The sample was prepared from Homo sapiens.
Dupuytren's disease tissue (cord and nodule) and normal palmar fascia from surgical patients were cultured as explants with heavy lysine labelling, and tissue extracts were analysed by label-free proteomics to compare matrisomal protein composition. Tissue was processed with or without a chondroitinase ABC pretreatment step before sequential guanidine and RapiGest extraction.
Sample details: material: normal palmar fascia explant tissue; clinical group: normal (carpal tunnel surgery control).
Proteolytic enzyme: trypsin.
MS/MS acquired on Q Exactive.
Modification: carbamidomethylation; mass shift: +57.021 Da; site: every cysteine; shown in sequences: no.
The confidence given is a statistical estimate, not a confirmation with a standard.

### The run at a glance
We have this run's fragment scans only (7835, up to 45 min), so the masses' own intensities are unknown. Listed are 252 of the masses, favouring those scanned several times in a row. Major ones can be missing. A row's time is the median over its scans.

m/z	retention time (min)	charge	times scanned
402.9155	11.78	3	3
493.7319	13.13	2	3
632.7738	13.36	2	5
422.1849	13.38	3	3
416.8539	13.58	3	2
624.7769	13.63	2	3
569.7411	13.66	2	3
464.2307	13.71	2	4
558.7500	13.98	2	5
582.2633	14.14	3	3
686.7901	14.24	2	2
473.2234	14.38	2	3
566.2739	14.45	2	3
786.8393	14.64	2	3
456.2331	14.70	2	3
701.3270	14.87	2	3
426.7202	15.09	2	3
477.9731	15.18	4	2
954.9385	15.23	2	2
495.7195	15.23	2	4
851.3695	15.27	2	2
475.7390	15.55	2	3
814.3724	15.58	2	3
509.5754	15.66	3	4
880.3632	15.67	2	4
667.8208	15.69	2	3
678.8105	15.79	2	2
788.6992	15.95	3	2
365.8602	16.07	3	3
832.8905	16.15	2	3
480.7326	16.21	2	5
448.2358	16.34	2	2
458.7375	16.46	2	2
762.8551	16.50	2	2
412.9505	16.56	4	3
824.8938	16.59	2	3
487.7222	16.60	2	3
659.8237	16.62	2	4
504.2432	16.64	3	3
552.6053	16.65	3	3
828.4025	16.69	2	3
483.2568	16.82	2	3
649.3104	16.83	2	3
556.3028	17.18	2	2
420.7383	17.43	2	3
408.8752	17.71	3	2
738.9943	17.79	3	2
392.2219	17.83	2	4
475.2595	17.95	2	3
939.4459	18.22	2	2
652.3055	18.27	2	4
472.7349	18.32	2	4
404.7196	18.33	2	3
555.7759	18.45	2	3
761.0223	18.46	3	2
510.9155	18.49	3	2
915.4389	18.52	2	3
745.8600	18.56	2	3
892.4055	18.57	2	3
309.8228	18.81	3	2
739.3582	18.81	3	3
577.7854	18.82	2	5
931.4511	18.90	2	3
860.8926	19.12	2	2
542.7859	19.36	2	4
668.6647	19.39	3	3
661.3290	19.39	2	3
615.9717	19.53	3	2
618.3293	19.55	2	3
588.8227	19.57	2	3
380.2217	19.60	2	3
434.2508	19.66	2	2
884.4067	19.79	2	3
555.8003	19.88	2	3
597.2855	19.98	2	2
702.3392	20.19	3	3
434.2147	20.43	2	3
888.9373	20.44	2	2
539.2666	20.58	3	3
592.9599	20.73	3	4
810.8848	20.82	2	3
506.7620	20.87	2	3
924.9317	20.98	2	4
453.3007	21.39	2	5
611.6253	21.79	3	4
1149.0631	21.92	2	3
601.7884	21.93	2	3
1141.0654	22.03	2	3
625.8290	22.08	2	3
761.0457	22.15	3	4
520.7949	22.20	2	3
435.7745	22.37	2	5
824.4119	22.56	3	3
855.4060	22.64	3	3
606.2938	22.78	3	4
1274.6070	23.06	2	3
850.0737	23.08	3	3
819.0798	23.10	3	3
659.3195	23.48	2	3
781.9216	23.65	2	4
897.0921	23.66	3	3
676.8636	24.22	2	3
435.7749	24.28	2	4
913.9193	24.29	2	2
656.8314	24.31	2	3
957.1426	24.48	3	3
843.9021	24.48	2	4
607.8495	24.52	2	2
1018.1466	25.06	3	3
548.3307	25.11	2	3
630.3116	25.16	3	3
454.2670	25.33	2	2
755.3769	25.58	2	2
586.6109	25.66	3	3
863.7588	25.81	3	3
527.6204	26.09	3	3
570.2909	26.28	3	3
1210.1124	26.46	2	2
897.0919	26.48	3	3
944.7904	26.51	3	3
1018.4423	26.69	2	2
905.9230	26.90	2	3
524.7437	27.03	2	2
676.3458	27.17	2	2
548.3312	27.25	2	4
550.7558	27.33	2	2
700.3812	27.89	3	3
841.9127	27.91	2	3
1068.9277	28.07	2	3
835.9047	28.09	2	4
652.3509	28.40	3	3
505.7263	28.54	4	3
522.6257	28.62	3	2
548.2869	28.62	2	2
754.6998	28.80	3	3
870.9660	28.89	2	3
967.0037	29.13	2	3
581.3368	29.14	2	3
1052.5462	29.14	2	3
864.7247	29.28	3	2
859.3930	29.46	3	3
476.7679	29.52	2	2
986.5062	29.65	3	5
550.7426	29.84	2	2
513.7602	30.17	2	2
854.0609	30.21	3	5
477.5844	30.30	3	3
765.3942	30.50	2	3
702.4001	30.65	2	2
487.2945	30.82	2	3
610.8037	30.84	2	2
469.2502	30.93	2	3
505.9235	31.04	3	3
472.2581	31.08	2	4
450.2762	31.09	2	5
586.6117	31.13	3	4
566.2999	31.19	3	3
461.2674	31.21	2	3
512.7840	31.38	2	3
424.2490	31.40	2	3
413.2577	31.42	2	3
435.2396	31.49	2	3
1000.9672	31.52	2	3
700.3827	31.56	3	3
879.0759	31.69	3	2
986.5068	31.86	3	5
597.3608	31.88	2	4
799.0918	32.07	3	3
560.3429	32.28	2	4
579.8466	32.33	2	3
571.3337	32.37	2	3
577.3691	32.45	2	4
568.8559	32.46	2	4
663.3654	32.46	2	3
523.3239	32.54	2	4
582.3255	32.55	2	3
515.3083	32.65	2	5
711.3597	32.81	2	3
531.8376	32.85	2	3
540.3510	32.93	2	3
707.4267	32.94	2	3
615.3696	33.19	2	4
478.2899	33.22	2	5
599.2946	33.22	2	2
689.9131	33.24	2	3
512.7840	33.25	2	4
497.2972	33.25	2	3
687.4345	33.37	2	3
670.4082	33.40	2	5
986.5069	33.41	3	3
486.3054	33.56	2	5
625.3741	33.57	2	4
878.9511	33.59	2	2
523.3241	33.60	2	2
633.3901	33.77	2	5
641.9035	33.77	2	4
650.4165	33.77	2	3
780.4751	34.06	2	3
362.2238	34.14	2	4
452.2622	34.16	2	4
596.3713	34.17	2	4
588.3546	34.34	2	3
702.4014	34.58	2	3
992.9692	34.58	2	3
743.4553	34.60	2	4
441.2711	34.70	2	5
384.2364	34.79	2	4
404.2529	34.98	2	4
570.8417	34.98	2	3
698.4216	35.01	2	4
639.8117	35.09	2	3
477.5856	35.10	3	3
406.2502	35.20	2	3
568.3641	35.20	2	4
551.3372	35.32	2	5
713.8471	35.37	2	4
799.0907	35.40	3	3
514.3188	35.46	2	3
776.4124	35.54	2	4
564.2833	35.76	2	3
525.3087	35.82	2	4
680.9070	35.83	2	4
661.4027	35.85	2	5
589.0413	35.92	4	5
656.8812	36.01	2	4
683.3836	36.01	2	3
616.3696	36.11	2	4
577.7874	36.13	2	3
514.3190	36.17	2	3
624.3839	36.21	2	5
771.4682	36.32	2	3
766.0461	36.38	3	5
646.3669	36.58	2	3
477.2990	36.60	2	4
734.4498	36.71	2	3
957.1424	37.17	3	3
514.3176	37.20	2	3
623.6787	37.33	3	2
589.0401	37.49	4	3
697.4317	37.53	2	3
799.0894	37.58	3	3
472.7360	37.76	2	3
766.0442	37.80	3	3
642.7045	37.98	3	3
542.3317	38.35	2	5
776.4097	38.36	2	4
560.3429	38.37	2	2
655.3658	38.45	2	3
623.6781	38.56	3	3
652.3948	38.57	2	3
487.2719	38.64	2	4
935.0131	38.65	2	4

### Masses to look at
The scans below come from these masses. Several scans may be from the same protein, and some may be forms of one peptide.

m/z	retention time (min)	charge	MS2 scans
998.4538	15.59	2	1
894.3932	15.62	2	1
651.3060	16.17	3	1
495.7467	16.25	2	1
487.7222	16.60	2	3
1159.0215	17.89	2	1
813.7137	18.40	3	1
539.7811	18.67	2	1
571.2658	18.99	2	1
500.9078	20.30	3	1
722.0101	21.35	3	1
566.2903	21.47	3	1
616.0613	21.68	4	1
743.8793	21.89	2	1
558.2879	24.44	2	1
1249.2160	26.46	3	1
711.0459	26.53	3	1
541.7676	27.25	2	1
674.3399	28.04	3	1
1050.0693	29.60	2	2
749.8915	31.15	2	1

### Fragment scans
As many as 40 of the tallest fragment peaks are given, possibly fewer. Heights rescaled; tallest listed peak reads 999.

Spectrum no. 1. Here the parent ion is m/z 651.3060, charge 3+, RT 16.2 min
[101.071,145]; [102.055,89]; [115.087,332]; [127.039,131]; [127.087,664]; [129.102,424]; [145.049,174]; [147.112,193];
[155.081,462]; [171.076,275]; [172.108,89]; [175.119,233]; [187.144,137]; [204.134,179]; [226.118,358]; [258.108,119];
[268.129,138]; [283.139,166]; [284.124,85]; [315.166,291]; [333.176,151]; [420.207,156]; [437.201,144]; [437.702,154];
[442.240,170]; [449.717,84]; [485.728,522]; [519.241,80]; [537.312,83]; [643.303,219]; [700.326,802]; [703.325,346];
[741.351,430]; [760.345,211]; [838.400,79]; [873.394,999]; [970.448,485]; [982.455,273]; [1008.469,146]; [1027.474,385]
Identified fragments: 175.119 = y1 +R; 442.240 = y4 +P[Oxidation]GP; 741.351 = y7 +P[Oxidation]GE; 315.166 = b3 +KGE; 102.055 = E immonium
Top hit: KGEKGEP[Oxidation]ADP[Oxidation]GP[Oxidation]P[Oxidation]GEP[Oxidation]GPR
Assignment confidence: long shot
Source protein: Collagen alpha-2(VI) chain (COL6A2, P12110), if the peptide is right

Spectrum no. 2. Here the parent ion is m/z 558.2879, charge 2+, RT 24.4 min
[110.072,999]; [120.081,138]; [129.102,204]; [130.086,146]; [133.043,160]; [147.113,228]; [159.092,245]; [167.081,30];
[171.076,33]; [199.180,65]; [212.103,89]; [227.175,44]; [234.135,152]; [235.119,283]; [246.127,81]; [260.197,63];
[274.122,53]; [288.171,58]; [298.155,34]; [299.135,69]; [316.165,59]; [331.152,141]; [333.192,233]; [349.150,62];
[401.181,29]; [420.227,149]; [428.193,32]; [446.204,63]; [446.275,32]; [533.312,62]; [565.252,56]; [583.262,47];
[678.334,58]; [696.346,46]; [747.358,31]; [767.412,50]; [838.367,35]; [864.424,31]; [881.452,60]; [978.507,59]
Identified fragments: 147.113 = y1 +K; 260.197 = y2 +L; 420.227 = y3 +C; 533.312 = y4 +I; 767.412 = y6 +SF; 881.452 = y7 +N; 978.507 = y8 +P; 235.119 = b2 +HP; 583.262 = b5 +NSF; 696.346 = b6 +I; 129.102 = y1-H2O; 130.086 = y1-NH3; 864.424 = y7-NH3; 331.152 = b3-H2O; 565.252 = b5-H2O; 678.334 = b6-H2O; 838.367 = b7-H2O; 212.103 = int. PN; 246.127 = int. IC-CO; 274.122 = int. IC; 299.135 = int. PNS; 349.150 = int. NSF; 446.204 = int. PNSF; 110.072 = H immonium; 120.081 = F immonium; 133.043 = C(cam) immonium
Top hit: HPNSFICLK
Assignment confidence: near certain
Source protein: Mimecan (OGN, P20774)

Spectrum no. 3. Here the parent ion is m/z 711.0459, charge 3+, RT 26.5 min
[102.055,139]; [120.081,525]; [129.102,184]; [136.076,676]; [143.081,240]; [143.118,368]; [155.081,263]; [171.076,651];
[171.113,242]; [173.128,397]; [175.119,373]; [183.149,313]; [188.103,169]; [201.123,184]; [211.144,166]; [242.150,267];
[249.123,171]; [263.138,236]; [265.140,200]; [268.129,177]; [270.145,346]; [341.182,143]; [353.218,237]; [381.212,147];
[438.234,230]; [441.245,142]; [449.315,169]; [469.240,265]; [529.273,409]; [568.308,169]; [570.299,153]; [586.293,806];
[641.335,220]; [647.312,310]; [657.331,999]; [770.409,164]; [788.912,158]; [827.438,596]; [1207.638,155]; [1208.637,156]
Identified fragments: 175.119 = y1 +R; 529.273 = y5; 265.140 = y5(2+); 586.293 = y6 +G; 657.331 = y7 +A; 770.409 = y8 +I; 827.438 = y9 +G; 1207.638 = y13; 171.113 = b2 +GL; 341.182 = b4 +P[Oxidation]G; 568.308 = b7 +VAG; 143.118 = a2; 242.150 = int. GIA; 268.129 = int. P[Oxidation]GP; 270.145 = int. P[Oxidation]GV; 381.212 = int. P[Oxidation]GPL; 438.234 = int. P[Oxidation]GPLG; 469.240 = int. P[Oxidation]GVAGA; 102.055 = E immonium; 1208.637 = y13 M+1
Top hit: GLP[Oxidation]GVAGAVGEP[Oxidation]GPLGIAGP[Oxidation]P[Oxidation]GAR
Assignment confidence: long shot
Source protein: Collagen alpha-2(I) chain (COL1A2, P08123), if the peptide is right

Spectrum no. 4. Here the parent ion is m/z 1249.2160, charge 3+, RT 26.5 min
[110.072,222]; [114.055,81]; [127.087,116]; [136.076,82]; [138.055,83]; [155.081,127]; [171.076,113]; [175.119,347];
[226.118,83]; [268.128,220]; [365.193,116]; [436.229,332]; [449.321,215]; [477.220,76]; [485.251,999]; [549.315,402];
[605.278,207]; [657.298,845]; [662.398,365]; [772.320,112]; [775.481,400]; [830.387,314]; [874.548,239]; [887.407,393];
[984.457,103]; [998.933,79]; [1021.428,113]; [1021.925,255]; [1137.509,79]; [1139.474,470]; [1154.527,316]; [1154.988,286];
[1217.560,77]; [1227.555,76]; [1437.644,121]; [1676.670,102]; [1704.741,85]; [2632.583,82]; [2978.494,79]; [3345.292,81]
Identified fragments: 175.119 = y1 +R; 485.251 = y3 +FY; 657.298 = y5 +GD; 772.320 = y6 +D; 1139.474 = y9 +FGY; 1021.428 = y19(2+); 1154.988 = y22(2+) +PP[Oxidation]G; 155.081 = b2 +GP; 477.220 = b5 +QGH; 605.278 = b6 +Q; 830.387 = b9 +GPA; 887.407 = b10 +G; 984.457 = b11 +P; 1154.527 = b13 +P[Oxidation]G; 1437.644 = b16 +P[Oxidation]P[Oxidation]G; 1137.509 = b13-NH3; 127.087 = a2; 171.076 = int. P[Oxidation]G; 226.118 = int. PQ; 268.128 = int. GPP[Oxidation]; 110.072 = H immonium; 136.076 = Y immonium; 1021.925 = y19(2+) M+1
Top hit: GPQGHQGPAGPP[Oxidation]GP[Oxidation]P[Oxidation]GPP[Oxidation]GP[Oxidation]PGVSGGGYDFGYDGDFYR
Assignment confidence: long shot
Competing matches: GPQGHQGPAGPP[Oxidation]GP[Oxidation]P[Oxidation]GP[Oxidation]PGPP[Oxidation]GVSGGGYDFGYDGDFYR [long shot]
Source protein: Collagen alpha-2(I) chain (COL1A2, P08123), if the peptide is right

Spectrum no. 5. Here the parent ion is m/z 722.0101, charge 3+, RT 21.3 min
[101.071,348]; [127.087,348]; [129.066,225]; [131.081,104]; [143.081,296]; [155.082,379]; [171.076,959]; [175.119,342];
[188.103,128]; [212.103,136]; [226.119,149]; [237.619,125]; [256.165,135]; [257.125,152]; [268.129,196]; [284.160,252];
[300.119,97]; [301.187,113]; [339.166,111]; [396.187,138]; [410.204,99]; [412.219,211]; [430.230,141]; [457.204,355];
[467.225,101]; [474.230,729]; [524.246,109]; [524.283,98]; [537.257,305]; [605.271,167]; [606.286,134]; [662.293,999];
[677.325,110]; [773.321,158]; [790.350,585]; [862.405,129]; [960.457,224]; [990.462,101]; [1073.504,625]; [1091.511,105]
Identified fragments: 175.119 = y1 +R; 474.230 = y4 +P[Oxidation]GE; 237.619 = y4(2+); 605.271 = y5 +M; 662.293 = y6 +G; 790.350 = y7 +Q; 960.457 = y9 +GL; 1073.504 = y10 +P[Oxidation]; 537.257 = y10(2+); 129.066 = b2 +GA; 257.125 = b4 +AG; 467.225 = b6 +PP[Oxidation]; 524.246 = b7 +G; 862.405 = b11; 990.462 = b13 +AG; 1091.511 = b14 +T; 457.204 = y4-NH3; 773.321 = y7-NH3; 101.071 = a2; 127.087 = int. GP-CO; 143.081 = int. AA; 155.082 = int. GP; 171.076 = int. P[Oxidation]G; 226.119 = int. AGP; 268.129 = int. GPP[Oxidation]; 284.160 = int. P[Oxidation]GL; 300.119 = int. P[Oxidation]GE; 339.166 = int. AGPP[Oxidation]; 410.204 = int. PP[Oxidation]GAA; 412.219 = int. P[Oxidation]GLQ
Top hit: GAAGPP[Oxidation]GPP[Oxidation]GAAGTP[Oxidation]GLQGMP[Oxidation]GER
Assignment confidence: likely
Source protein: Collagen alpha-1(III) chain (COL3A1, P02461), if the peptide is right

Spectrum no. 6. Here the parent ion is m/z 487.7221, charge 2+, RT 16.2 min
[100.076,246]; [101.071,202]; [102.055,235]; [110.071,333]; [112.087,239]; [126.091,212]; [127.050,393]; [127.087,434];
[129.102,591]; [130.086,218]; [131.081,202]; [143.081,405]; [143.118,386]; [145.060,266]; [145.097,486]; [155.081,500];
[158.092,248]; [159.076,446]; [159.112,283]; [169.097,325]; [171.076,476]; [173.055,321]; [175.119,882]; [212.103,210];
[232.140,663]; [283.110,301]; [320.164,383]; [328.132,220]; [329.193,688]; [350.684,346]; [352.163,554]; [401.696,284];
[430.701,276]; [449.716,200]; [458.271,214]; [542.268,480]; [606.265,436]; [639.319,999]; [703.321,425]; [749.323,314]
Identified fragments: 175.119 = y1 +R; 703.321 = y7; 352.163 = y7(2+); 401.696 = y8(2+) +V; 173.055 = b2 +DG; 158.092 = y1-NH3; 145.060 = a2; 112.087 = R-NH3 immonium
Top hit: DGVP[Oxidation]GGP[Oxidation]GMR
Assignment confidence: long shot
Competing matches: DGVPGGP[Oxidation]GM[Oxidation]R [long shot]
Source protein: Collagen alpha-1(III) chain (COL3A1, P02461), if the peptide is right

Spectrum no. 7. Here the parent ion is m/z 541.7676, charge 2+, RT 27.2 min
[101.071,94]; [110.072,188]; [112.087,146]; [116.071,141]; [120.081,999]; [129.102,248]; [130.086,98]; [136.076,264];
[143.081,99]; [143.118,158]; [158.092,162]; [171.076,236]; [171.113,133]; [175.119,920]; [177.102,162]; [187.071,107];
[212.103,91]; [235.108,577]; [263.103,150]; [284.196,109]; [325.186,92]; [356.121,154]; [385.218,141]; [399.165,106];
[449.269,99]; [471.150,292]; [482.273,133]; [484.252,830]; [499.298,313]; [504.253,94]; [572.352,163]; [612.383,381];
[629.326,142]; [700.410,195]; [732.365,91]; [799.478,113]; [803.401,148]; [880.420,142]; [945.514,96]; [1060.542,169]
Identified fragments: 175.119 = y1 +R; 499.298 = y4 +PNL; 612.383 = y5 +I; 945.514 = y8 +FAD; 356.121 = b3 +D[Cation:Na]FA; 471.150 = b4 +D; 158.092 = y1-NH3; 385.218 = y3-NH3; 482.273 = y4-NH3; 187.071 = int. AD; 212.103 = int. PN; 325.186 = int. IPN; 112.087 = R-NH3 immonium; 120.081 = F immonium
Top hit: DFADIPNLR with a sodium ion in place of a proton (+21.982 Da) (unlocalised)
Assignment confidence: very likely
Source protein: Mimecan (OGN, P20774)

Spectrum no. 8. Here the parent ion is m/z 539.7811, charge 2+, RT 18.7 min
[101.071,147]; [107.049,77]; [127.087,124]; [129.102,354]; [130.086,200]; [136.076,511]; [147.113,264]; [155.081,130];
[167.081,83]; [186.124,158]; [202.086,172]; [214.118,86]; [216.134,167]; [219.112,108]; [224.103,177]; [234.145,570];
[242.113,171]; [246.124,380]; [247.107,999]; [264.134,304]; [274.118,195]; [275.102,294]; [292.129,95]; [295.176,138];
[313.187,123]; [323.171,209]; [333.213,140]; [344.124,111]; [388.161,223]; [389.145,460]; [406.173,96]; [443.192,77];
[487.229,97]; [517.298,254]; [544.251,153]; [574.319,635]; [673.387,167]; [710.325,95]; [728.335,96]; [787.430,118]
Identified fragments: 147.113 = y1 +K; 234.145 = y2 +S; 333.213 = y3 +V; 517.298 = y5 +PS; 574.319 = y6 +G; 673.387 = y7 +V; 787.430 = y8 +N; 292.129 = b2 +QY; 406.173 = b3 +N; 129.102 = y1-H2O; 130.086 = y1-NH3; 216.134 = y2-H2O; 274.118 = b2-H2O; 275.102 = b2-NH3; 388.161 = b3-H2O; 389.145 = b3-NH3; 487.229 = b4-H2O; 544.251 = b5-H2O; 728.335 = b7-H2O; 101.071 = a1; 264.134 = a2; 127.087 = int. GP-CO; 155.081 = int. GP; 186.124 = int. NV-CO; 214.118 = int. NV; 224.103 = int. GPS-H2O; 242.113 = int. GPS; 136.076 = Y immonium
Top hit: QYNVGPSVSK
Assignment confidence: near certain
Source protein: Fibronectin (FN1, P02751)

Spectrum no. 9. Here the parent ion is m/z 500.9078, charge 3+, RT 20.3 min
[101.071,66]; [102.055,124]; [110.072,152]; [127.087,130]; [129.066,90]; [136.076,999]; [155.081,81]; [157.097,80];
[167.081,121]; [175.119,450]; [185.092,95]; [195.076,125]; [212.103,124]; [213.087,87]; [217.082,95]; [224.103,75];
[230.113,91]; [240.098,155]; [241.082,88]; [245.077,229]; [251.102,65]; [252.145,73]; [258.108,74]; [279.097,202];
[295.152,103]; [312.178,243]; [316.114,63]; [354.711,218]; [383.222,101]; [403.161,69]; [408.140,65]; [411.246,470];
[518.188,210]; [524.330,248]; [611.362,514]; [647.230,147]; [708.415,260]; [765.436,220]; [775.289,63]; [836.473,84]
Identified fragments: 175.119 = y1 +R; 312.178 = y2 +H; 411.246 = y3 +V; 524.330 = y4 +I; 611.362 = y5 +S; 708.415 = y6 +P; 354.711 = y6(2+); 765.436 = y7 +G; 383.222 = y7(2+); 836.473 = y8 +A; 258.108 = b2 +QE; 295.152 = y2-NH3; 240.098 = b2-H2O; 241.082 = b2-NH3; 403.161 = b3-H2O; 518.188 = b4-H2O; 647.230 = b5-H2O; 775.289 = b7-H2O; 101.071 = a1; 230.113 = a2; 127.087 = int. GP-CO; 129.066 = int. AG; 155.081 = int. GP; 157.097 = int. PS-CO; 167.081 = int. PS-H2O; 185.092 = int. PS; 217.082 = int. DE-CO; 245.077 = int. DE; 251.102 = int. YD-CO; 279.097 = int. YD; 316.114 = int. DEA; 408.140 = int. EYD; 102.055 = E immonium; 110.072 = H immonium; 136.076 = Y immonium
Top hit: QEYDEAGPSIVHR
Assignment confidence: near certain
Source protein: Actin, alpha skeletal muscle (ACTA1, P68133) (or a close relative)

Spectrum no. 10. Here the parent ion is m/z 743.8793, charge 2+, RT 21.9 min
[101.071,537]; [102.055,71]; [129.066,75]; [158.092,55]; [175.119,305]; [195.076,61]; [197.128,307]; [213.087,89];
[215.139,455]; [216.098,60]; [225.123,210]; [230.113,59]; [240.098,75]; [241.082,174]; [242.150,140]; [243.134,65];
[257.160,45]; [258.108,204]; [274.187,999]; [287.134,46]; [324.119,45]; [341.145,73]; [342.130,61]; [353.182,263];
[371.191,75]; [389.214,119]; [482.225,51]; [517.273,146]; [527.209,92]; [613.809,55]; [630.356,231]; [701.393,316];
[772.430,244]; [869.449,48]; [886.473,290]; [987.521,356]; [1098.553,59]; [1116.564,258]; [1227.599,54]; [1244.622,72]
Identified fragments: 175.119 = y1 +R; 274.187 = y2 +V; 389.214 = y3 +D; 517.273 = y4 +Q; 630.356 = y5 +L; 701.393 = y6 +A; 772.430 = y7 +A; 886.473 = y8 +N; 987.521 = y9 +T; 1116.564 = y10 +E; 1244.622 = y11 +Q; 243.134 = b2 +EL; 371.191 = b3 +Q; 158.092 = y1-NH3; 257.160 = y2-NH3; 869.449 = y8-NH3; 1227.599 = y11-NH3; 613.809 = y11-H2O(2+); 225.123 = b2-H2O; 353.182 = b3-H2O; 482.225 = b4-H2O; 102.055 = a1; 215.139 = a2; 216.098 = int. TN; 230.113 = int. QE-CO; 240.098 = int. QE-H2O; 242.150 = int. LQ; 258.108 = int. QE; 287.134 = int. TNA; 101.071 = Q immonium
Top hit: ELQETNAALQDVR
Assignment confidence: near certain
Source protein: Cartilage oligomeric matrix protein (COMP, P49747)

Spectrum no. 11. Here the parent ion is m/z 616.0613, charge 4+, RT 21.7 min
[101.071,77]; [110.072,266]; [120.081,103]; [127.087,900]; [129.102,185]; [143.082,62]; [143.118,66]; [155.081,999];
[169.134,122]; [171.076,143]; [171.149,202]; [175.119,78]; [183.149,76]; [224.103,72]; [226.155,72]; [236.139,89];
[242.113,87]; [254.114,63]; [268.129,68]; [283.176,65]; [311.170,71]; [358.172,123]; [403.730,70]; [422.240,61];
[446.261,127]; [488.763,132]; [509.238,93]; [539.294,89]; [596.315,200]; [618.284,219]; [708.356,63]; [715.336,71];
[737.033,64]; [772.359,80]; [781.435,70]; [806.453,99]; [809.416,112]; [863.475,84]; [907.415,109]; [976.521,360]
Identified fragments: 175.119 = y1 +R; 539.294 = y5; 596.315 = y6 +G; 806.453 = y8 +PI; 403.730 = y8(2+); 863.475 = y9 +G; 976.521 = y10 +P[Oxidation]; 488.763 = y10(2+); 708.356 = y15(2+); 155.081 = b2 +GP; 311.170 = b4 +VG; 236.139 = b3-H2O; 127.087 = a2; 226.155 = a3; 283.176 = a4; 143.082 = int. P[Oxidation]G-CO; 171.076 = int. P[Oxidation]G; 224.103 = int. GPS-H2O; 242.113 = int. GPS; 268.129 = int. P[Oxidation]GP; 358.172 = int. GKDG; 110.072 = H immonium
Top hit: GPVGPSGPPGKDGTSGHP[Oxidation]GPIGPP[Oxidation]GPR
Assignment confidence: long shot
Source protein: Collagen alpha-1(III) chain (COL3A1, P02461), if the peptide is right

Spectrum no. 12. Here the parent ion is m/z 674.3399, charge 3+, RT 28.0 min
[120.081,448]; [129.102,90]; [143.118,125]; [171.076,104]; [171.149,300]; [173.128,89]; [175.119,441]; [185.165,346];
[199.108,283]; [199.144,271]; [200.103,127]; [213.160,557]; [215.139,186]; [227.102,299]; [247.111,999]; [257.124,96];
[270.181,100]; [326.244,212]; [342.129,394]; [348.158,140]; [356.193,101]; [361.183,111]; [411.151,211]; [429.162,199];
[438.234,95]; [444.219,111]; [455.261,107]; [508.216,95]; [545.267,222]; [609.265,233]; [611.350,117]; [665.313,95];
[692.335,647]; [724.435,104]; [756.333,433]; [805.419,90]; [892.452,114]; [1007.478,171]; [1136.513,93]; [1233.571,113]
Identified fragments: 175.119 = y1 +R; 361.183 = y3 +AD; 508.216 = y4 +M[Oxidation]; 609.265 = y5 +T; 756.333 = y6 +F; 199.144 = b2 +VV; 270.181 = b3 +A; 455.261 = b5 +QG; 611.350 = b7 +VG; 724.435 = b8 +I; 444.219 = y4-CH4SO; 545.267 = y5-CH4SO; 692.335 = y6-CH4SO; 805.419 = y7-CH4SO; 892.452 = y8-CH4SO; 1007.478 = y9-CH4SO; 1233.571 = y11-CH4SO; 438.234 = b5-NH3; 171.149 = a2; 257.124 = int. AQG; 342.129 = int. PED; 356.193 = int. VAQG; 429.162 = int. PEDS; 120.081 = F immonium
Top hit: VVAQGVGIPEDSIFTM[Oxidation]ADR
Assignment confidence: near certain
Source protein: Protein AMBP (AMBP, P02760)

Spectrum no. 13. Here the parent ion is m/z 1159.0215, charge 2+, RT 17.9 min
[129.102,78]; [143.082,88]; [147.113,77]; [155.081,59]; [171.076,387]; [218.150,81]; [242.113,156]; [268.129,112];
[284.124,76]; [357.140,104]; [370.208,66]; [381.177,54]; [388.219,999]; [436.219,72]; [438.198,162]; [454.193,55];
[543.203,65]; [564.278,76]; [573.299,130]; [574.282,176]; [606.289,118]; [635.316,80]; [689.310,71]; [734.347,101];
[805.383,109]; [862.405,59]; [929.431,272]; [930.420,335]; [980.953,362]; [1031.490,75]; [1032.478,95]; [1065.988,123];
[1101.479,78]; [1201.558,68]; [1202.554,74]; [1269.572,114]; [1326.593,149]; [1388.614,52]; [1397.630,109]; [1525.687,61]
Identified fragments: -
Top hit: unassigned

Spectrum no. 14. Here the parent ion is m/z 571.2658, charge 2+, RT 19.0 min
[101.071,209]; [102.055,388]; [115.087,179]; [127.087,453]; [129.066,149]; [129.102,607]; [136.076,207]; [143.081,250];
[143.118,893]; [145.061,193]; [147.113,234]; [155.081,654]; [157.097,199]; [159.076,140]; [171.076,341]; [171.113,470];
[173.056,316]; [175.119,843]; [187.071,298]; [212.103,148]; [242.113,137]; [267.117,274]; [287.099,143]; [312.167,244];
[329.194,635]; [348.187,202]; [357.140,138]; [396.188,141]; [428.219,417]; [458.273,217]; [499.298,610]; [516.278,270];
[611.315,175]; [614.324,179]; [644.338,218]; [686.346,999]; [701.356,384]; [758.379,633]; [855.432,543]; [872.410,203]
Identified fragments: 175.119 = y1 +R; 329.194 = y3 +PG; 499.298 = y5 +GL; 614.324 = y6 +D; 701.356 = y7 +S; 758.379 = y8 +G; 855.432 = y9 +P; 428.219 = y9(2+); 173.056 = b2 +DG; 287.099 = b3 +N; 312.167 = y3-NH3; 145.061 = a2; 242.113 = int. PGS; 357.140 = int. PGSD
Top hit: DGNPGSDGLPGR
Assignment confidence: near certain
Source protein: Collagen alpha-1(III) chain (COL3A1, P02461)

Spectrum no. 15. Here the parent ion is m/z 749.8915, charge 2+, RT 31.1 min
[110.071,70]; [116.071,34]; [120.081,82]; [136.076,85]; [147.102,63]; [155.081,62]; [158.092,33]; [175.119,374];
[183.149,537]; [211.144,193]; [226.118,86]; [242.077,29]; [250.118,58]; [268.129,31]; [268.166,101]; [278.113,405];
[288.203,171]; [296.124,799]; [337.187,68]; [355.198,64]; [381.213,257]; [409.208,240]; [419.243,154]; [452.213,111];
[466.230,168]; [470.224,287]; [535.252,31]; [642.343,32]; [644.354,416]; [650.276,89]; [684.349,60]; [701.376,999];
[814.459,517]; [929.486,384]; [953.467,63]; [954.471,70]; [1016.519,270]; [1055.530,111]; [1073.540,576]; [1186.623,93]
Identified fragments: 175.119 = y1 +R; 288.203 = y2 +L; 419.243 = y3 +M; 644.354 = y5 +PQ; 701.376 = y6 +G; 814.459 = y7 +L; 929.486 = y8 +D; 1016.519 = y9 +S; 1073.540 = y10 +G; 1186.623 = y11 +L; 642.343 = y12(2+) +P; 158.092 = y1-NH3; 684.349 = y6-NH3; 1055.530 = y10-H2O; 296.124 = b3-NH3; 409.208 = b4-NH3; 466.230 = b5-NH3; 155.081 = int. GP; 183.149 = int. PL-CO; 211.144 = int. PL; 226.118 = int. PQ; 268.166 = int. PLG; 355.198 = int. SPLG; 470.224 = int. PLGSD
Top hit: QSPLGSDLGPQMLR
Assignment confidence: near certain
Source protein: Cartilage oligomeric matrix protein (COMP, P49747)

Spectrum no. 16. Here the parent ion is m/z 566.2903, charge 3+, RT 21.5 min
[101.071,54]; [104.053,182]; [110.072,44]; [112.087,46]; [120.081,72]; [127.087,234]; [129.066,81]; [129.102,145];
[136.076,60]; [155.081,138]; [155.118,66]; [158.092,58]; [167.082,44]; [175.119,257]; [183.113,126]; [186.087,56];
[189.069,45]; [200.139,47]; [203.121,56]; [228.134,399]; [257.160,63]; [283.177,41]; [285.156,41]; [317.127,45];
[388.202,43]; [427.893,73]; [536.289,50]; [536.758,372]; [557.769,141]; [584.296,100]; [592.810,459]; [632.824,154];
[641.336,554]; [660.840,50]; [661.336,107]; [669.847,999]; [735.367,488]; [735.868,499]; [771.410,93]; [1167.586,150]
Identified fragments: 175.119 = y1 +R; 771.410 = y9; 536.289 = y12(2+) +GSR; 592.810 = y13(2+) +P[Oxidation]; 641.336 = y14(2+) +P; 669.847 = y15(2+) +G; 735.367 = y16(2+) +M; 129.066 = b2 +AG; 228.134 = b3 +V; 158.092 = y1-NH3; 257.160 = y2-NH3; 1167.586 = y13-NH3; 584.296 = y13-NH3(2+); 632.824 = y14-NH3(2+); 660.840 = y15-H2O(2+); 661.336 = y15-NH3(2+); 101.071 = a2; 200.139 = a3; 127.087 = int. GP-CO; 155.081 = int. GP; 189.069 = int. MG; 104.053 = M immonium; 112.087 = R-NH3 immonium; 735.868 = y16(2+) M+1
Top hit: AGVMGPP[Oxidation]GSRGASGPAGVR
Assignment confidence: very likely
Source protein: Collagen alpha-2(I) chain (COL1A2, P08123)

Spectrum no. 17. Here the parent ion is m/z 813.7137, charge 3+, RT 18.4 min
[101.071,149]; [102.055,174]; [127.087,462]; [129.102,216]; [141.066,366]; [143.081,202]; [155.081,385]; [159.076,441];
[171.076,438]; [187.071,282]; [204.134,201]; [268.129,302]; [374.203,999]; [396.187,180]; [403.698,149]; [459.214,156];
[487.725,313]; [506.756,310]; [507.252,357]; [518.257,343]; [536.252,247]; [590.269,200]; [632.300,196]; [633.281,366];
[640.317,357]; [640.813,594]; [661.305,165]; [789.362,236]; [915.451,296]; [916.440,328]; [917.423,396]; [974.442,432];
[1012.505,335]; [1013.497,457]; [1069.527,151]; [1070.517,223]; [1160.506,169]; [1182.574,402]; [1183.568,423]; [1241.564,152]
Identified fragments: 204.134 = y2 +GK; 374.203 = y4 +P[Oxidation]G; 518.257 = y6 +GS; 632.300 = y7 +N; 915.451 = y10 +P[Oxidation]GI; 1012.505 = y11 +P; 506.756 = y11(2+); 1069.527 = y12 +G; 1182.574 = y13 +P[Oxidation]; 640.317 = y14(2+) +P; 1070.517 = y24(2+); 187.071 = b2 +GE; 1160.506 = b13; 129.102 = y1-H2O; 159.076 = a2; 268.129 = int. P[Oxidation]GP; 396.187 = int. P[Oxidation]GPQ; 590.269 = int. P[Oxidation]GPQGH; 101.071 = Q immonium; 102.055 = E immonium; 1183.568 = y13 M+1
Top hit: GEP[Oxidation]GPQGHAGAQGPP[Oxidation]GPP[Oxidation]GINGSP[Oxidation]GGK
Assignment confidence: toss-up
Source protein: Collagen alpha-1(III) chain (COL3A1, P02461), if the peptide is right

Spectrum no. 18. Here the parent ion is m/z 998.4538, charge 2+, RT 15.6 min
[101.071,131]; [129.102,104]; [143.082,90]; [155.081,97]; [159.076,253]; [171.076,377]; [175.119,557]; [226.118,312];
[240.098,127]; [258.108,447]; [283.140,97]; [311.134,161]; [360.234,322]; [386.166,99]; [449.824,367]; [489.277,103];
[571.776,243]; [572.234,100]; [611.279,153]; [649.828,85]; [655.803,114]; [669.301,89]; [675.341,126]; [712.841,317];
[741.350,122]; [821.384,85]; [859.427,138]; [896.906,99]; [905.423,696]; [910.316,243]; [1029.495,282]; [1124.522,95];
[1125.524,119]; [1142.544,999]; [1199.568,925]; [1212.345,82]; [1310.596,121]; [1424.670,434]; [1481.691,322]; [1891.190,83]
Identified fragments: 175.119 = y1 +R; 360.234 = y3 +GK; 489.277 = y4 +E; 675.341 = y6 +GE; 859.427 = y8 +PS; 1029.495 = y10 +P[Oxidation]G; 1142.544 = y11 +P[Oxidation]; 571.776 = y11(2+); 1199.568 = y12 +G; 1424.670 = y14 +PQ; 712.841 = y14(2+); 1481.691 = y15 +G; 741.350 = y15(2+); 905.423 = y19(2+); 572.234 = b7; 1124.522 = y11-H2O; 1125.524 = y11-NH3; 1310.596 = y13-NH3; 655.803 = y13-NH3(2+); 896.906 = y19-NH3(2+); 159.076 = a2; 143.082 = int. P[Oxidation]G-CO; 155.081 = int. GP; 171.076 = int. P[Oxidation]G; 226.118 = int. PQ; 240.098 = int. P[Oxidation]GS-H2O; 258.108 = int. P[Oxidation]GS; 283.140 = int. GPQ; 386.166 = int. P[Oxidation]GSAG; 101.071 = Q immonium
Top hit: GEP[Oxidation]GSAGPQGP[Oxidation]P[Oxidation]GPSGEEGKR
Assignment confidence: likely
Source protein: Collagen alpha-2(I) chain (COL1A2, P08123), if the peptide is right

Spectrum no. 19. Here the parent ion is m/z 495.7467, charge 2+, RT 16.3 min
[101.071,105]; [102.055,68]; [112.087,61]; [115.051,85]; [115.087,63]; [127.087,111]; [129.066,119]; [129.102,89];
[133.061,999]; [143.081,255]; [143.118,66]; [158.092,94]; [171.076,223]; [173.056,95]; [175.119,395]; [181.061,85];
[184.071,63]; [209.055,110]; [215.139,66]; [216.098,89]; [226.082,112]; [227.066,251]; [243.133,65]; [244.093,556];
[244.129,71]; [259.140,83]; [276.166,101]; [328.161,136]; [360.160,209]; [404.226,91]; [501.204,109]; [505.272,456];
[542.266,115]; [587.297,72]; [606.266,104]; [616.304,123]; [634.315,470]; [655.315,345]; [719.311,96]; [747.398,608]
Identified fragments: 175.119 = y1 +R; 276.166 = y2 +T; 404.226 = y3 +Q; 505.272 = y4 +T; 634.315 = y5 +E; 747.398 = y6 +L; 244.093 = b2 +DQ; 158.092 = y1-NH3; 259.140 = y2-NH3; 616.304 = y5-H2O; 226.082 = b2-H2O; 227.066 = b2-NH3; 216.098 = a2; 215.139 = int. LE-CO; 243.133 = int. LE; 101.071 = Q immonium; 102.055 = E immonium; 112.087 = R-NH3 immonium
Top hit: DQLETQTR
Assignment confidence: near certain
Source protein: Myocilin (MYOC, Q99972)

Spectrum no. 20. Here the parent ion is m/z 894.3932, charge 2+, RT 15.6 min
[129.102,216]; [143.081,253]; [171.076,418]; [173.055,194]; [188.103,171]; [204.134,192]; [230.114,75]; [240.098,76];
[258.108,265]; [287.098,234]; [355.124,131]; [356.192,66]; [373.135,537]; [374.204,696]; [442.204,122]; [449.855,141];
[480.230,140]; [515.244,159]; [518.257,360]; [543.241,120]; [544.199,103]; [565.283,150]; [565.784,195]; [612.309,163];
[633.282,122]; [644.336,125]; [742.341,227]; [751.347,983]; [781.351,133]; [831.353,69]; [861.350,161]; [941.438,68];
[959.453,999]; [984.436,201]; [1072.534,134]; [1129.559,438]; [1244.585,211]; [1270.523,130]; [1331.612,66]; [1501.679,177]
Relative to scan 14, the neutral mass is about 646.25 Da heavier. Recurring here: that scan's b2 and b3. Shifted by that mass, divided by the ion's charge: scan 14's y9 to 1501.679 (y16 here), y9(2+) to 751.347 (y16(2+) here).
Identified fragments: 204.134 = y2 +GK; 374.204 = y4 +P[Oxidation]G; 518.257 = y6 +GS; 633.282 = y7 +D; 959.453 = y10 +P[Oxidation]GR; 480.230 = y10(2+); 1072.534 = y11 +L; 1129.559 = y12 +G; 565.283 = y12(2+); 1244.585 = y13 +D; 1331.612 = y14 +S; 1501.679 = y16 +P[Oxidation]G; 751.347 = y16(2+); 173.055 = b2 +DG; 287.098 = b3 +N; 544.199 = b6 +P[Oxidation]GS; 1270.523 = b13; 129.102 = y1-H2O; 356.192 = y4-H2O; 941.438 = y10-H2O; 742.341 = y16-H2O(2+); 143.081 = int. P[Oxidation]G-CO; 171.076 = int. P[Oxidation]G; 240.098 = int. P[Oxidation]GS-H2O; 258.108 = int. P[Oxidation]GS; 373.135 = int. P[Oxidation]GSD; 442.204 = int. P[Oxidation]GRD; 543.241 = int. P[Oxidation]GSDGL; 565.784 = y12(2+) M+1
Top hit: DGNP[Oxidation]GSDGLP[Oxidation]GRDGSP[Oxidation]GGK
Assignment confidence: likely
Source protein: Collagen alpha-1(III) chain (COL3A1, P02461), if the peptide is right

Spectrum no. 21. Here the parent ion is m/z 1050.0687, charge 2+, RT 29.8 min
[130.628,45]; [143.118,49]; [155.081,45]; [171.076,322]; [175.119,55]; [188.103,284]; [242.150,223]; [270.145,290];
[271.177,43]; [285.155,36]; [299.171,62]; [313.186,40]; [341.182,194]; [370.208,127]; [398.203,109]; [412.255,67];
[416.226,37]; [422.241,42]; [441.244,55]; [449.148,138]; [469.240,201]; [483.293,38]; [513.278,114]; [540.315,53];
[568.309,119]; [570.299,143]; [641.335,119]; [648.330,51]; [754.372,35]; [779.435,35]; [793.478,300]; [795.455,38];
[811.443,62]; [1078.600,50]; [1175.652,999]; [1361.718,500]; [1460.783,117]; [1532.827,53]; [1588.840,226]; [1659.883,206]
Identified fragments: 175.119 = y1 +R; 416.226 = y4 +P[Oxidation]GA; 513.278 = y5 +P; 570.299 = y6 +G; 641.335 = y7 +A; 811.443 = y9 +GI; 1078.600 = y12 +GPL; 1175.652 = y13 +P; 1361.718 = y15 +GE; 1460.783 = y16 +V; 1588.840 = y18 +GA; 1659.883 = y19 +A; 341.182 = b4; 568.309 = b7 +VAG; 422.241 = b5-H2O; 143.118 = a2; 313.186 = a4; 540.315 = a7; 155.081 = int. PG; 171.076 = int. P[Oxidation]G; 242.150 = int. GIA; 270.145 = int. P[Oxidation]GV; 285.155 = int. GVAG; 299.171 = int. VAGA; 398.203 = int. P[Oxidation]GVAG; 469.240 = int. P[Oxidation]GVAGA
Top hit: GLP[Oxidation]GVAGAVGEPGPLGIAGPP[Oxidation]GAR
Assignment confidence: likely
Source protein: Collagen alpha-2(I) chain (COL1A2, P08123), if the peptide is right

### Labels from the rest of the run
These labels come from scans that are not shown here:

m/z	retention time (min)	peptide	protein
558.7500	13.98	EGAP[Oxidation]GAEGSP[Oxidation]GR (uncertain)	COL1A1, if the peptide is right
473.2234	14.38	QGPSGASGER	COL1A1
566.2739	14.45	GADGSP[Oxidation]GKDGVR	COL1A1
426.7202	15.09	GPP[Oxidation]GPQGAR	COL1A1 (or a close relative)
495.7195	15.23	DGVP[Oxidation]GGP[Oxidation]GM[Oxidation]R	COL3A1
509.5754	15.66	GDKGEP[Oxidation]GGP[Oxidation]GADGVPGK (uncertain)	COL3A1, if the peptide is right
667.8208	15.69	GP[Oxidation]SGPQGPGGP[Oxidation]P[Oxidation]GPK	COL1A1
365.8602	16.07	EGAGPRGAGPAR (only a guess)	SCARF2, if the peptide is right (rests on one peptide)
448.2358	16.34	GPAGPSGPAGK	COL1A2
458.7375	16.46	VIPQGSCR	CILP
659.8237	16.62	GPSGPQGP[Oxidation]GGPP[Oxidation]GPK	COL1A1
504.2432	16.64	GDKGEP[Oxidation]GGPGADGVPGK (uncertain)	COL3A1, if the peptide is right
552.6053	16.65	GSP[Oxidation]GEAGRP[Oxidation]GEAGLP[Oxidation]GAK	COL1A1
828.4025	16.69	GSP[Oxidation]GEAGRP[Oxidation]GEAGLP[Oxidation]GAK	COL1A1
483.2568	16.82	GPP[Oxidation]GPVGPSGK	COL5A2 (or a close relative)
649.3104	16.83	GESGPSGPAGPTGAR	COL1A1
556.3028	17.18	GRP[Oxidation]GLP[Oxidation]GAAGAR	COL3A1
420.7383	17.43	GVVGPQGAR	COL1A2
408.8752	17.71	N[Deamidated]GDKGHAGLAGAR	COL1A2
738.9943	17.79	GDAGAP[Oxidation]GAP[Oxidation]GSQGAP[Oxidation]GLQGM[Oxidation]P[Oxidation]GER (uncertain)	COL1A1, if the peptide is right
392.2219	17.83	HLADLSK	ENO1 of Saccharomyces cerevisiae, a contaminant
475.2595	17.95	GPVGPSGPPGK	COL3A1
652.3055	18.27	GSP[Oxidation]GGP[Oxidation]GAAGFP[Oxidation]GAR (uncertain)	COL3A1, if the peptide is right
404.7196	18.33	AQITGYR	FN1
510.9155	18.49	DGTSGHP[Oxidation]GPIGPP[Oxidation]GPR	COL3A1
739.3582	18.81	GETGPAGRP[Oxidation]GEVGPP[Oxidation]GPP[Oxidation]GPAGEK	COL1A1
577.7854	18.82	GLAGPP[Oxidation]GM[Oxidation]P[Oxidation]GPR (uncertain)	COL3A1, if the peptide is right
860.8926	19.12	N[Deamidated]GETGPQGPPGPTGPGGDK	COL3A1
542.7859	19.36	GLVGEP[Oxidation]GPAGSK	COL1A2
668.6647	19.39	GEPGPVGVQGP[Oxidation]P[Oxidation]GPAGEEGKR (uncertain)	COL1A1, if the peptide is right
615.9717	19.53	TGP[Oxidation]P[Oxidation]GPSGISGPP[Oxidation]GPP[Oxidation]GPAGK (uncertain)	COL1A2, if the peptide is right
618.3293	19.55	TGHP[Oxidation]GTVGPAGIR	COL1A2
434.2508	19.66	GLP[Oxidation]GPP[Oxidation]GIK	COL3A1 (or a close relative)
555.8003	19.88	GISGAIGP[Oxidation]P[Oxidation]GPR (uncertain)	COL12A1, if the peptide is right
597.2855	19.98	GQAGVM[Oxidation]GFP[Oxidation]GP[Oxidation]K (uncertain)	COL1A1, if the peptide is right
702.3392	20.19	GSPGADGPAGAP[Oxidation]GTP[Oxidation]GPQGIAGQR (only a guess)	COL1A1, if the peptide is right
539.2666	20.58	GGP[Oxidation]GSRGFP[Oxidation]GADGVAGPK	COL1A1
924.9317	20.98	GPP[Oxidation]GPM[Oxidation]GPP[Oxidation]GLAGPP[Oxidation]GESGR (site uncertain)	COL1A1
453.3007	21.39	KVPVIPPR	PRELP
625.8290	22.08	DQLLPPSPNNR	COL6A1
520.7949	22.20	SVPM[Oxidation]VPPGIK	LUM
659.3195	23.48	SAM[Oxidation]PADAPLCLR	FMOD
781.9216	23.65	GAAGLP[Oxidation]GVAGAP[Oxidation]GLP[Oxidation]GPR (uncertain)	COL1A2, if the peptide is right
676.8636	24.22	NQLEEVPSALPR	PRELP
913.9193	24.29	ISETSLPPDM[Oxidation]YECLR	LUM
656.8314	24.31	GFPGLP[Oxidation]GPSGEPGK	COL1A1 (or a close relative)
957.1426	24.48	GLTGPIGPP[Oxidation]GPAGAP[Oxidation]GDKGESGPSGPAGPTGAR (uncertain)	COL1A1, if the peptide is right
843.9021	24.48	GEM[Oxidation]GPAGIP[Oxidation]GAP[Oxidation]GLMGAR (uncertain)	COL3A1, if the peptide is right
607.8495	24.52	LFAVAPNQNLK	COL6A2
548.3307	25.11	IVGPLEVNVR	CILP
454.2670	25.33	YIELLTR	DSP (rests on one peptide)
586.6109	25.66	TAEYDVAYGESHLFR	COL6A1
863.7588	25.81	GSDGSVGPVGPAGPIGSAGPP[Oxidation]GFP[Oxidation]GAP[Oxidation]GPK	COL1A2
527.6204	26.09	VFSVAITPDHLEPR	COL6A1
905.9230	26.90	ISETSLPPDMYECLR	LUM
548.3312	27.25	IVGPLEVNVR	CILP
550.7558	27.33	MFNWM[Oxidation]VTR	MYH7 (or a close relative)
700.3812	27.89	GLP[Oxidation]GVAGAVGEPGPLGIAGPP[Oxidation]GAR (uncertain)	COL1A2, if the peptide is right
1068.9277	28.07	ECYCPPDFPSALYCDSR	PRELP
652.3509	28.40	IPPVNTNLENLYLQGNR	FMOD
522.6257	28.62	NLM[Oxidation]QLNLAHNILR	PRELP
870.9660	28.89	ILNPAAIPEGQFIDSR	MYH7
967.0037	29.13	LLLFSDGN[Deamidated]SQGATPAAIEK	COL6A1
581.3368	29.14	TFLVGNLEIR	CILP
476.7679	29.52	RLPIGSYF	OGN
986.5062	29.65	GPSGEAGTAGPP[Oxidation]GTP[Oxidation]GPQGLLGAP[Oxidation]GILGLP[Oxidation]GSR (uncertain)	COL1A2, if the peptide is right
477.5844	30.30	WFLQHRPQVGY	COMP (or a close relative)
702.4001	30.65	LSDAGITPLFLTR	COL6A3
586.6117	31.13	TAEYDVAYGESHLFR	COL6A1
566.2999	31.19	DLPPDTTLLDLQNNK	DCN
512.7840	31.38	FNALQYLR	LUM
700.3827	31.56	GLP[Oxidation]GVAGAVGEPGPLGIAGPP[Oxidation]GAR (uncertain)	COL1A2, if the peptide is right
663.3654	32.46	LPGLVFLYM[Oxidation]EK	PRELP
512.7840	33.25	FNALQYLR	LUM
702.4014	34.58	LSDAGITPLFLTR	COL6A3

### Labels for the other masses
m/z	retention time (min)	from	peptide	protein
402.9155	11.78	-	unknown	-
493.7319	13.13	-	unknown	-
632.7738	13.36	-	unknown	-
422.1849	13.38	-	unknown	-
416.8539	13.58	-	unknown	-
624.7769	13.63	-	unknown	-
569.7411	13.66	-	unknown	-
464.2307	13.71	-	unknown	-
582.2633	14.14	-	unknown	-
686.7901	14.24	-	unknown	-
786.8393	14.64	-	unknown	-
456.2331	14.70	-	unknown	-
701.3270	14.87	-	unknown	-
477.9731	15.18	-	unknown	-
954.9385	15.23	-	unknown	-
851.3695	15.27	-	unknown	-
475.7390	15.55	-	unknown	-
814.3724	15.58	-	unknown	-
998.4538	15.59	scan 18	GEP[Oxidation]GSAGPQGP[Oxidation]P[Oxidation]GPSGEEGKR (uncertain)	COL1A2, if the peptide is right
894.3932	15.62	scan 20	DGNP[Oxidation]GSDGLP[Oxidation]GRDGSP[Oxidation]GGK (uncertain)	COL3A1, if the peptide is right
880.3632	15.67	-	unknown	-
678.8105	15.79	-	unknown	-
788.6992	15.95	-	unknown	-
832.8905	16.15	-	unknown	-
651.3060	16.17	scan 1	KGEKGEP[Oxidation]ADP[Oxidation]GP[Oxidation]P[Oxidation]GEP[Oxidation]GPR (only a guess)	COL6A2, if the peptide is right
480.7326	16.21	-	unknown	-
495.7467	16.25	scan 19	DQLETQTR	MYOC
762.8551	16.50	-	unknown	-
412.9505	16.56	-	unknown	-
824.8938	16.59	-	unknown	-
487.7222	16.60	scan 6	DGVP[Oxidation]GGP[Oxidation]GMR (only a guess)	COL3A1, if the peptide is right
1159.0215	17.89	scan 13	unknown	-
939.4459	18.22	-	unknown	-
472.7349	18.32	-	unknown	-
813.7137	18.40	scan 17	GEP[Oxidation]GPQGHAGAQGPP[Oxidation]GPP[Oxidation]GINGSP[Oxidation]GGK (only a guess)	COL3A1, if the peptide is right
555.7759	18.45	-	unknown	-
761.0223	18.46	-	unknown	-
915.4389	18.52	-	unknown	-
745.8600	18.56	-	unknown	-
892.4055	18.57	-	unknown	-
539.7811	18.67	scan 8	QYNVGPSVSK	FN1
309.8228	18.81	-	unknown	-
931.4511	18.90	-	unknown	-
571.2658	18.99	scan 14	DGNPGSDGLPGR	COL3A1
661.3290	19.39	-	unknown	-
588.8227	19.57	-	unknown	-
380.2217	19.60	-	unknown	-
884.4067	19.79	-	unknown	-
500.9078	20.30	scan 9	QEYDEAGPSIVHR	ACTA1 (or a close relative)
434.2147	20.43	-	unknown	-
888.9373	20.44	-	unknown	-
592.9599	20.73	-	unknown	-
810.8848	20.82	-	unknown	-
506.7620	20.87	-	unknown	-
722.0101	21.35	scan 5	GAAGPP[Oxidation]GPP[Oxidation]GAAGTP[Oxidation]GLQGMP[Oxidation]GER (uncertain)	COL3A1, if the peptide is right
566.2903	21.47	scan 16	AGVMGPP[Oxidation]GSRGASGPAGVR	COL1A2
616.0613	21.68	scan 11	GPVGPSGPPGKDGTSGHP[Oxidation]GPIGPP[Oxidation]GPR (only a guess)	COL3A1, if the peptide is right
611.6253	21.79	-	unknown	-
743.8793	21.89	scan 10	ELQETNAALQDVR	COMP
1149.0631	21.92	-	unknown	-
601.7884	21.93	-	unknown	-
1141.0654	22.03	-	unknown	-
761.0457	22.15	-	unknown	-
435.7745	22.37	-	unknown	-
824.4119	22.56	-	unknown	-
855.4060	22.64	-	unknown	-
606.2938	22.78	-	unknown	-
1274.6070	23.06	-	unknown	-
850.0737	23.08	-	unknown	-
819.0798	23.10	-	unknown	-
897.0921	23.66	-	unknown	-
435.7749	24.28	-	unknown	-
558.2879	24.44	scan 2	HPNSFICLK	OGN
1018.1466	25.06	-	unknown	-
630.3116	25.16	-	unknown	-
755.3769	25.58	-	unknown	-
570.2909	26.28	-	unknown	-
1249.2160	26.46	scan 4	GPQGHQGPAGPP[Oxidation]GP[Oxidation]P[Oxidation]GPP[Oxidation]GP[Oxidation]PGVSGGGYDFGYDGDFYR (only a guess)	COL1A2, if the peptide is right
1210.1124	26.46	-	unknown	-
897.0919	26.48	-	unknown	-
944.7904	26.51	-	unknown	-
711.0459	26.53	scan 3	GLP[Oxidation]GVAGAVGEP[Oxidation]GPLGIAGP[Oxidation]P[Oxidation]GAR (only a guess)	COL1A2, if the peptide is right
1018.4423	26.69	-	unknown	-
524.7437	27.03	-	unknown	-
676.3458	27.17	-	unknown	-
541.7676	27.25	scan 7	DFADIPNLR + a sodium ion in place of a proton (+21.982 Da) (site open)	OGN
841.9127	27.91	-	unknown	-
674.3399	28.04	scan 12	VVAQGVGIPEDSIFTM[Oxidation]ADR	AMBP
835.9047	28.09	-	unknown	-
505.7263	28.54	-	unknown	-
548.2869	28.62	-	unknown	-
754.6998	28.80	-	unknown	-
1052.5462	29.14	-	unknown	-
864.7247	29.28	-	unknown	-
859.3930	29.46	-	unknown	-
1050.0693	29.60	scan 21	GLP[Oxidation]GVAGAVGEPGPLGIAGPP[Oxidation]GAR (uncertain)	COL1A2, if the peptide is right
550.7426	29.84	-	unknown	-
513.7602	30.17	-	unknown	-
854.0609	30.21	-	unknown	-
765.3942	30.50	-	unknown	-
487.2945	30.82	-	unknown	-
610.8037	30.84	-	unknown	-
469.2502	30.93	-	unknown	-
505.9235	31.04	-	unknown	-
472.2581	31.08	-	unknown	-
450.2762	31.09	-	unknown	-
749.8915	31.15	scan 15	QSPLGSDLGPQMLR	COMP
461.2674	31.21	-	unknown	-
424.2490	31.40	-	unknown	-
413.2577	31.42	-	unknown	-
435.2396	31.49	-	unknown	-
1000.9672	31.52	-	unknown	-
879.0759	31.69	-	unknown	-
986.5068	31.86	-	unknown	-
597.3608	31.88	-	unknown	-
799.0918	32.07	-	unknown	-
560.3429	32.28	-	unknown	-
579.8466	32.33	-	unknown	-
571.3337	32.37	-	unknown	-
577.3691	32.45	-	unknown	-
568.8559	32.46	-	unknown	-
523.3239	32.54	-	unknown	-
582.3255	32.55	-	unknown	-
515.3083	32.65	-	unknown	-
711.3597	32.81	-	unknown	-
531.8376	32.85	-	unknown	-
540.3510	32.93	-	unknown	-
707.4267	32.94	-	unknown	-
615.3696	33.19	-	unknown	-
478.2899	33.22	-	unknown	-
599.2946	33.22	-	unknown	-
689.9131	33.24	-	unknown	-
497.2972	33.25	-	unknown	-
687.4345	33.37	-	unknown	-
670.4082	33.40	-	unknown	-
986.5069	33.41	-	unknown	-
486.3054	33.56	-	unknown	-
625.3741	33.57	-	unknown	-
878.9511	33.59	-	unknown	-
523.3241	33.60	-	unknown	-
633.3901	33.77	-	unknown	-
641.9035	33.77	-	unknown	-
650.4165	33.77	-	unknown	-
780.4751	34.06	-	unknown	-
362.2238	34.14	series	probably a PEG-type polymer or detergent, in a series with steps of C2H4O	-
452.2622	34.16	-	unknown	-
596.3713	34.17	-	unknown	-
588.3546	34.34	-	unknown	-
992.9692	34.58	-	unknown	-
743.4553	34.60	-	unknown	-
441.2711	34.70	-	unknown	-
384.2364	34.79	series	probably a PEG-type polymer or detergent, in a series with steps of C2H4O	-
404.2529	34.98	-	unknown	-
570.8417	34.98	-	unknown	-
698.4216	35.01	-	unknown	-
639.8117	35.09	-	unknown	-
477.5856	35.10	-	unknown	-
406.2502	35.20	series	probably a PEG-type polymer or detergent, in a series with steps of C2H4O	-
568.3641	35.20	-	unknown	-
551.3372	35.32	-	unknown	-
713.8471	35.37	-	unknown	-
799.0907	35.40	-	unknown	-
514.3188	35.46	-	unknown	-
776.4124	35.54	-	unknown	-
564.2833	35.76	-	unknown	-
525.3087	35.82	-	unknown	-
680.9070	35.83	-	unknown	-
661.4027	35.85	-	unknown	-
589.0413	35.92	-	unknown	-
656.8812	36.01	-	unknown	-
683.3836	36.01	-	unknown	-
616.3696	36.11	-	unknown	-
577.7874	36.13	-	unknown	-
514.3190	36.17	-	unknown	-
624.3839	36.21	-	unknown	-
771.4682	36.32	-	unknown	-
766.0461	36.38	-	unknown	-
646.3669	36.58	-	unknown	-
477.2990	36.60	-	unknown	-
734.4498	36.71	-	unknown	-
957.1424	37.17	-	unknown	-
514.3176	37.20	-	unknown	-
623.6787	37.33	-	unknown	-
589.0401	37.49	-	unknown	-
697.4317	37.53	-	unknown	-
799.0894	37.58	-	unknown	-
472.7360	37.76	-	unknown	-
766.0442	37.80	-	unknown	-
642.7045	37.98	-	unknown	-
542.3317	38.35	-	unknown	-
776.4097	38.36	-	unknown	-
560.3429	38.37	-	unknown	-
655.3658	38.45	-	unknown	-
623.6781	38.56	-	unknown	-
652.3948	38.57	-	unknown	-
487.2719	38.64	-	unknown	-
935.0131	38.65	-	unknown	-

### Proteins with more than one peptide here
- Scans 2 and 7: 2 peptides of Mimecan (OGN, P20774). These scans cover residues 138-146 and 282-290 of its 298 residues.
- Scans 10 and 15: 2 peptides of Cartilage oligomeric matrix protein (COMP, P49747). These scans cover residues 23-49 of its 757 residues.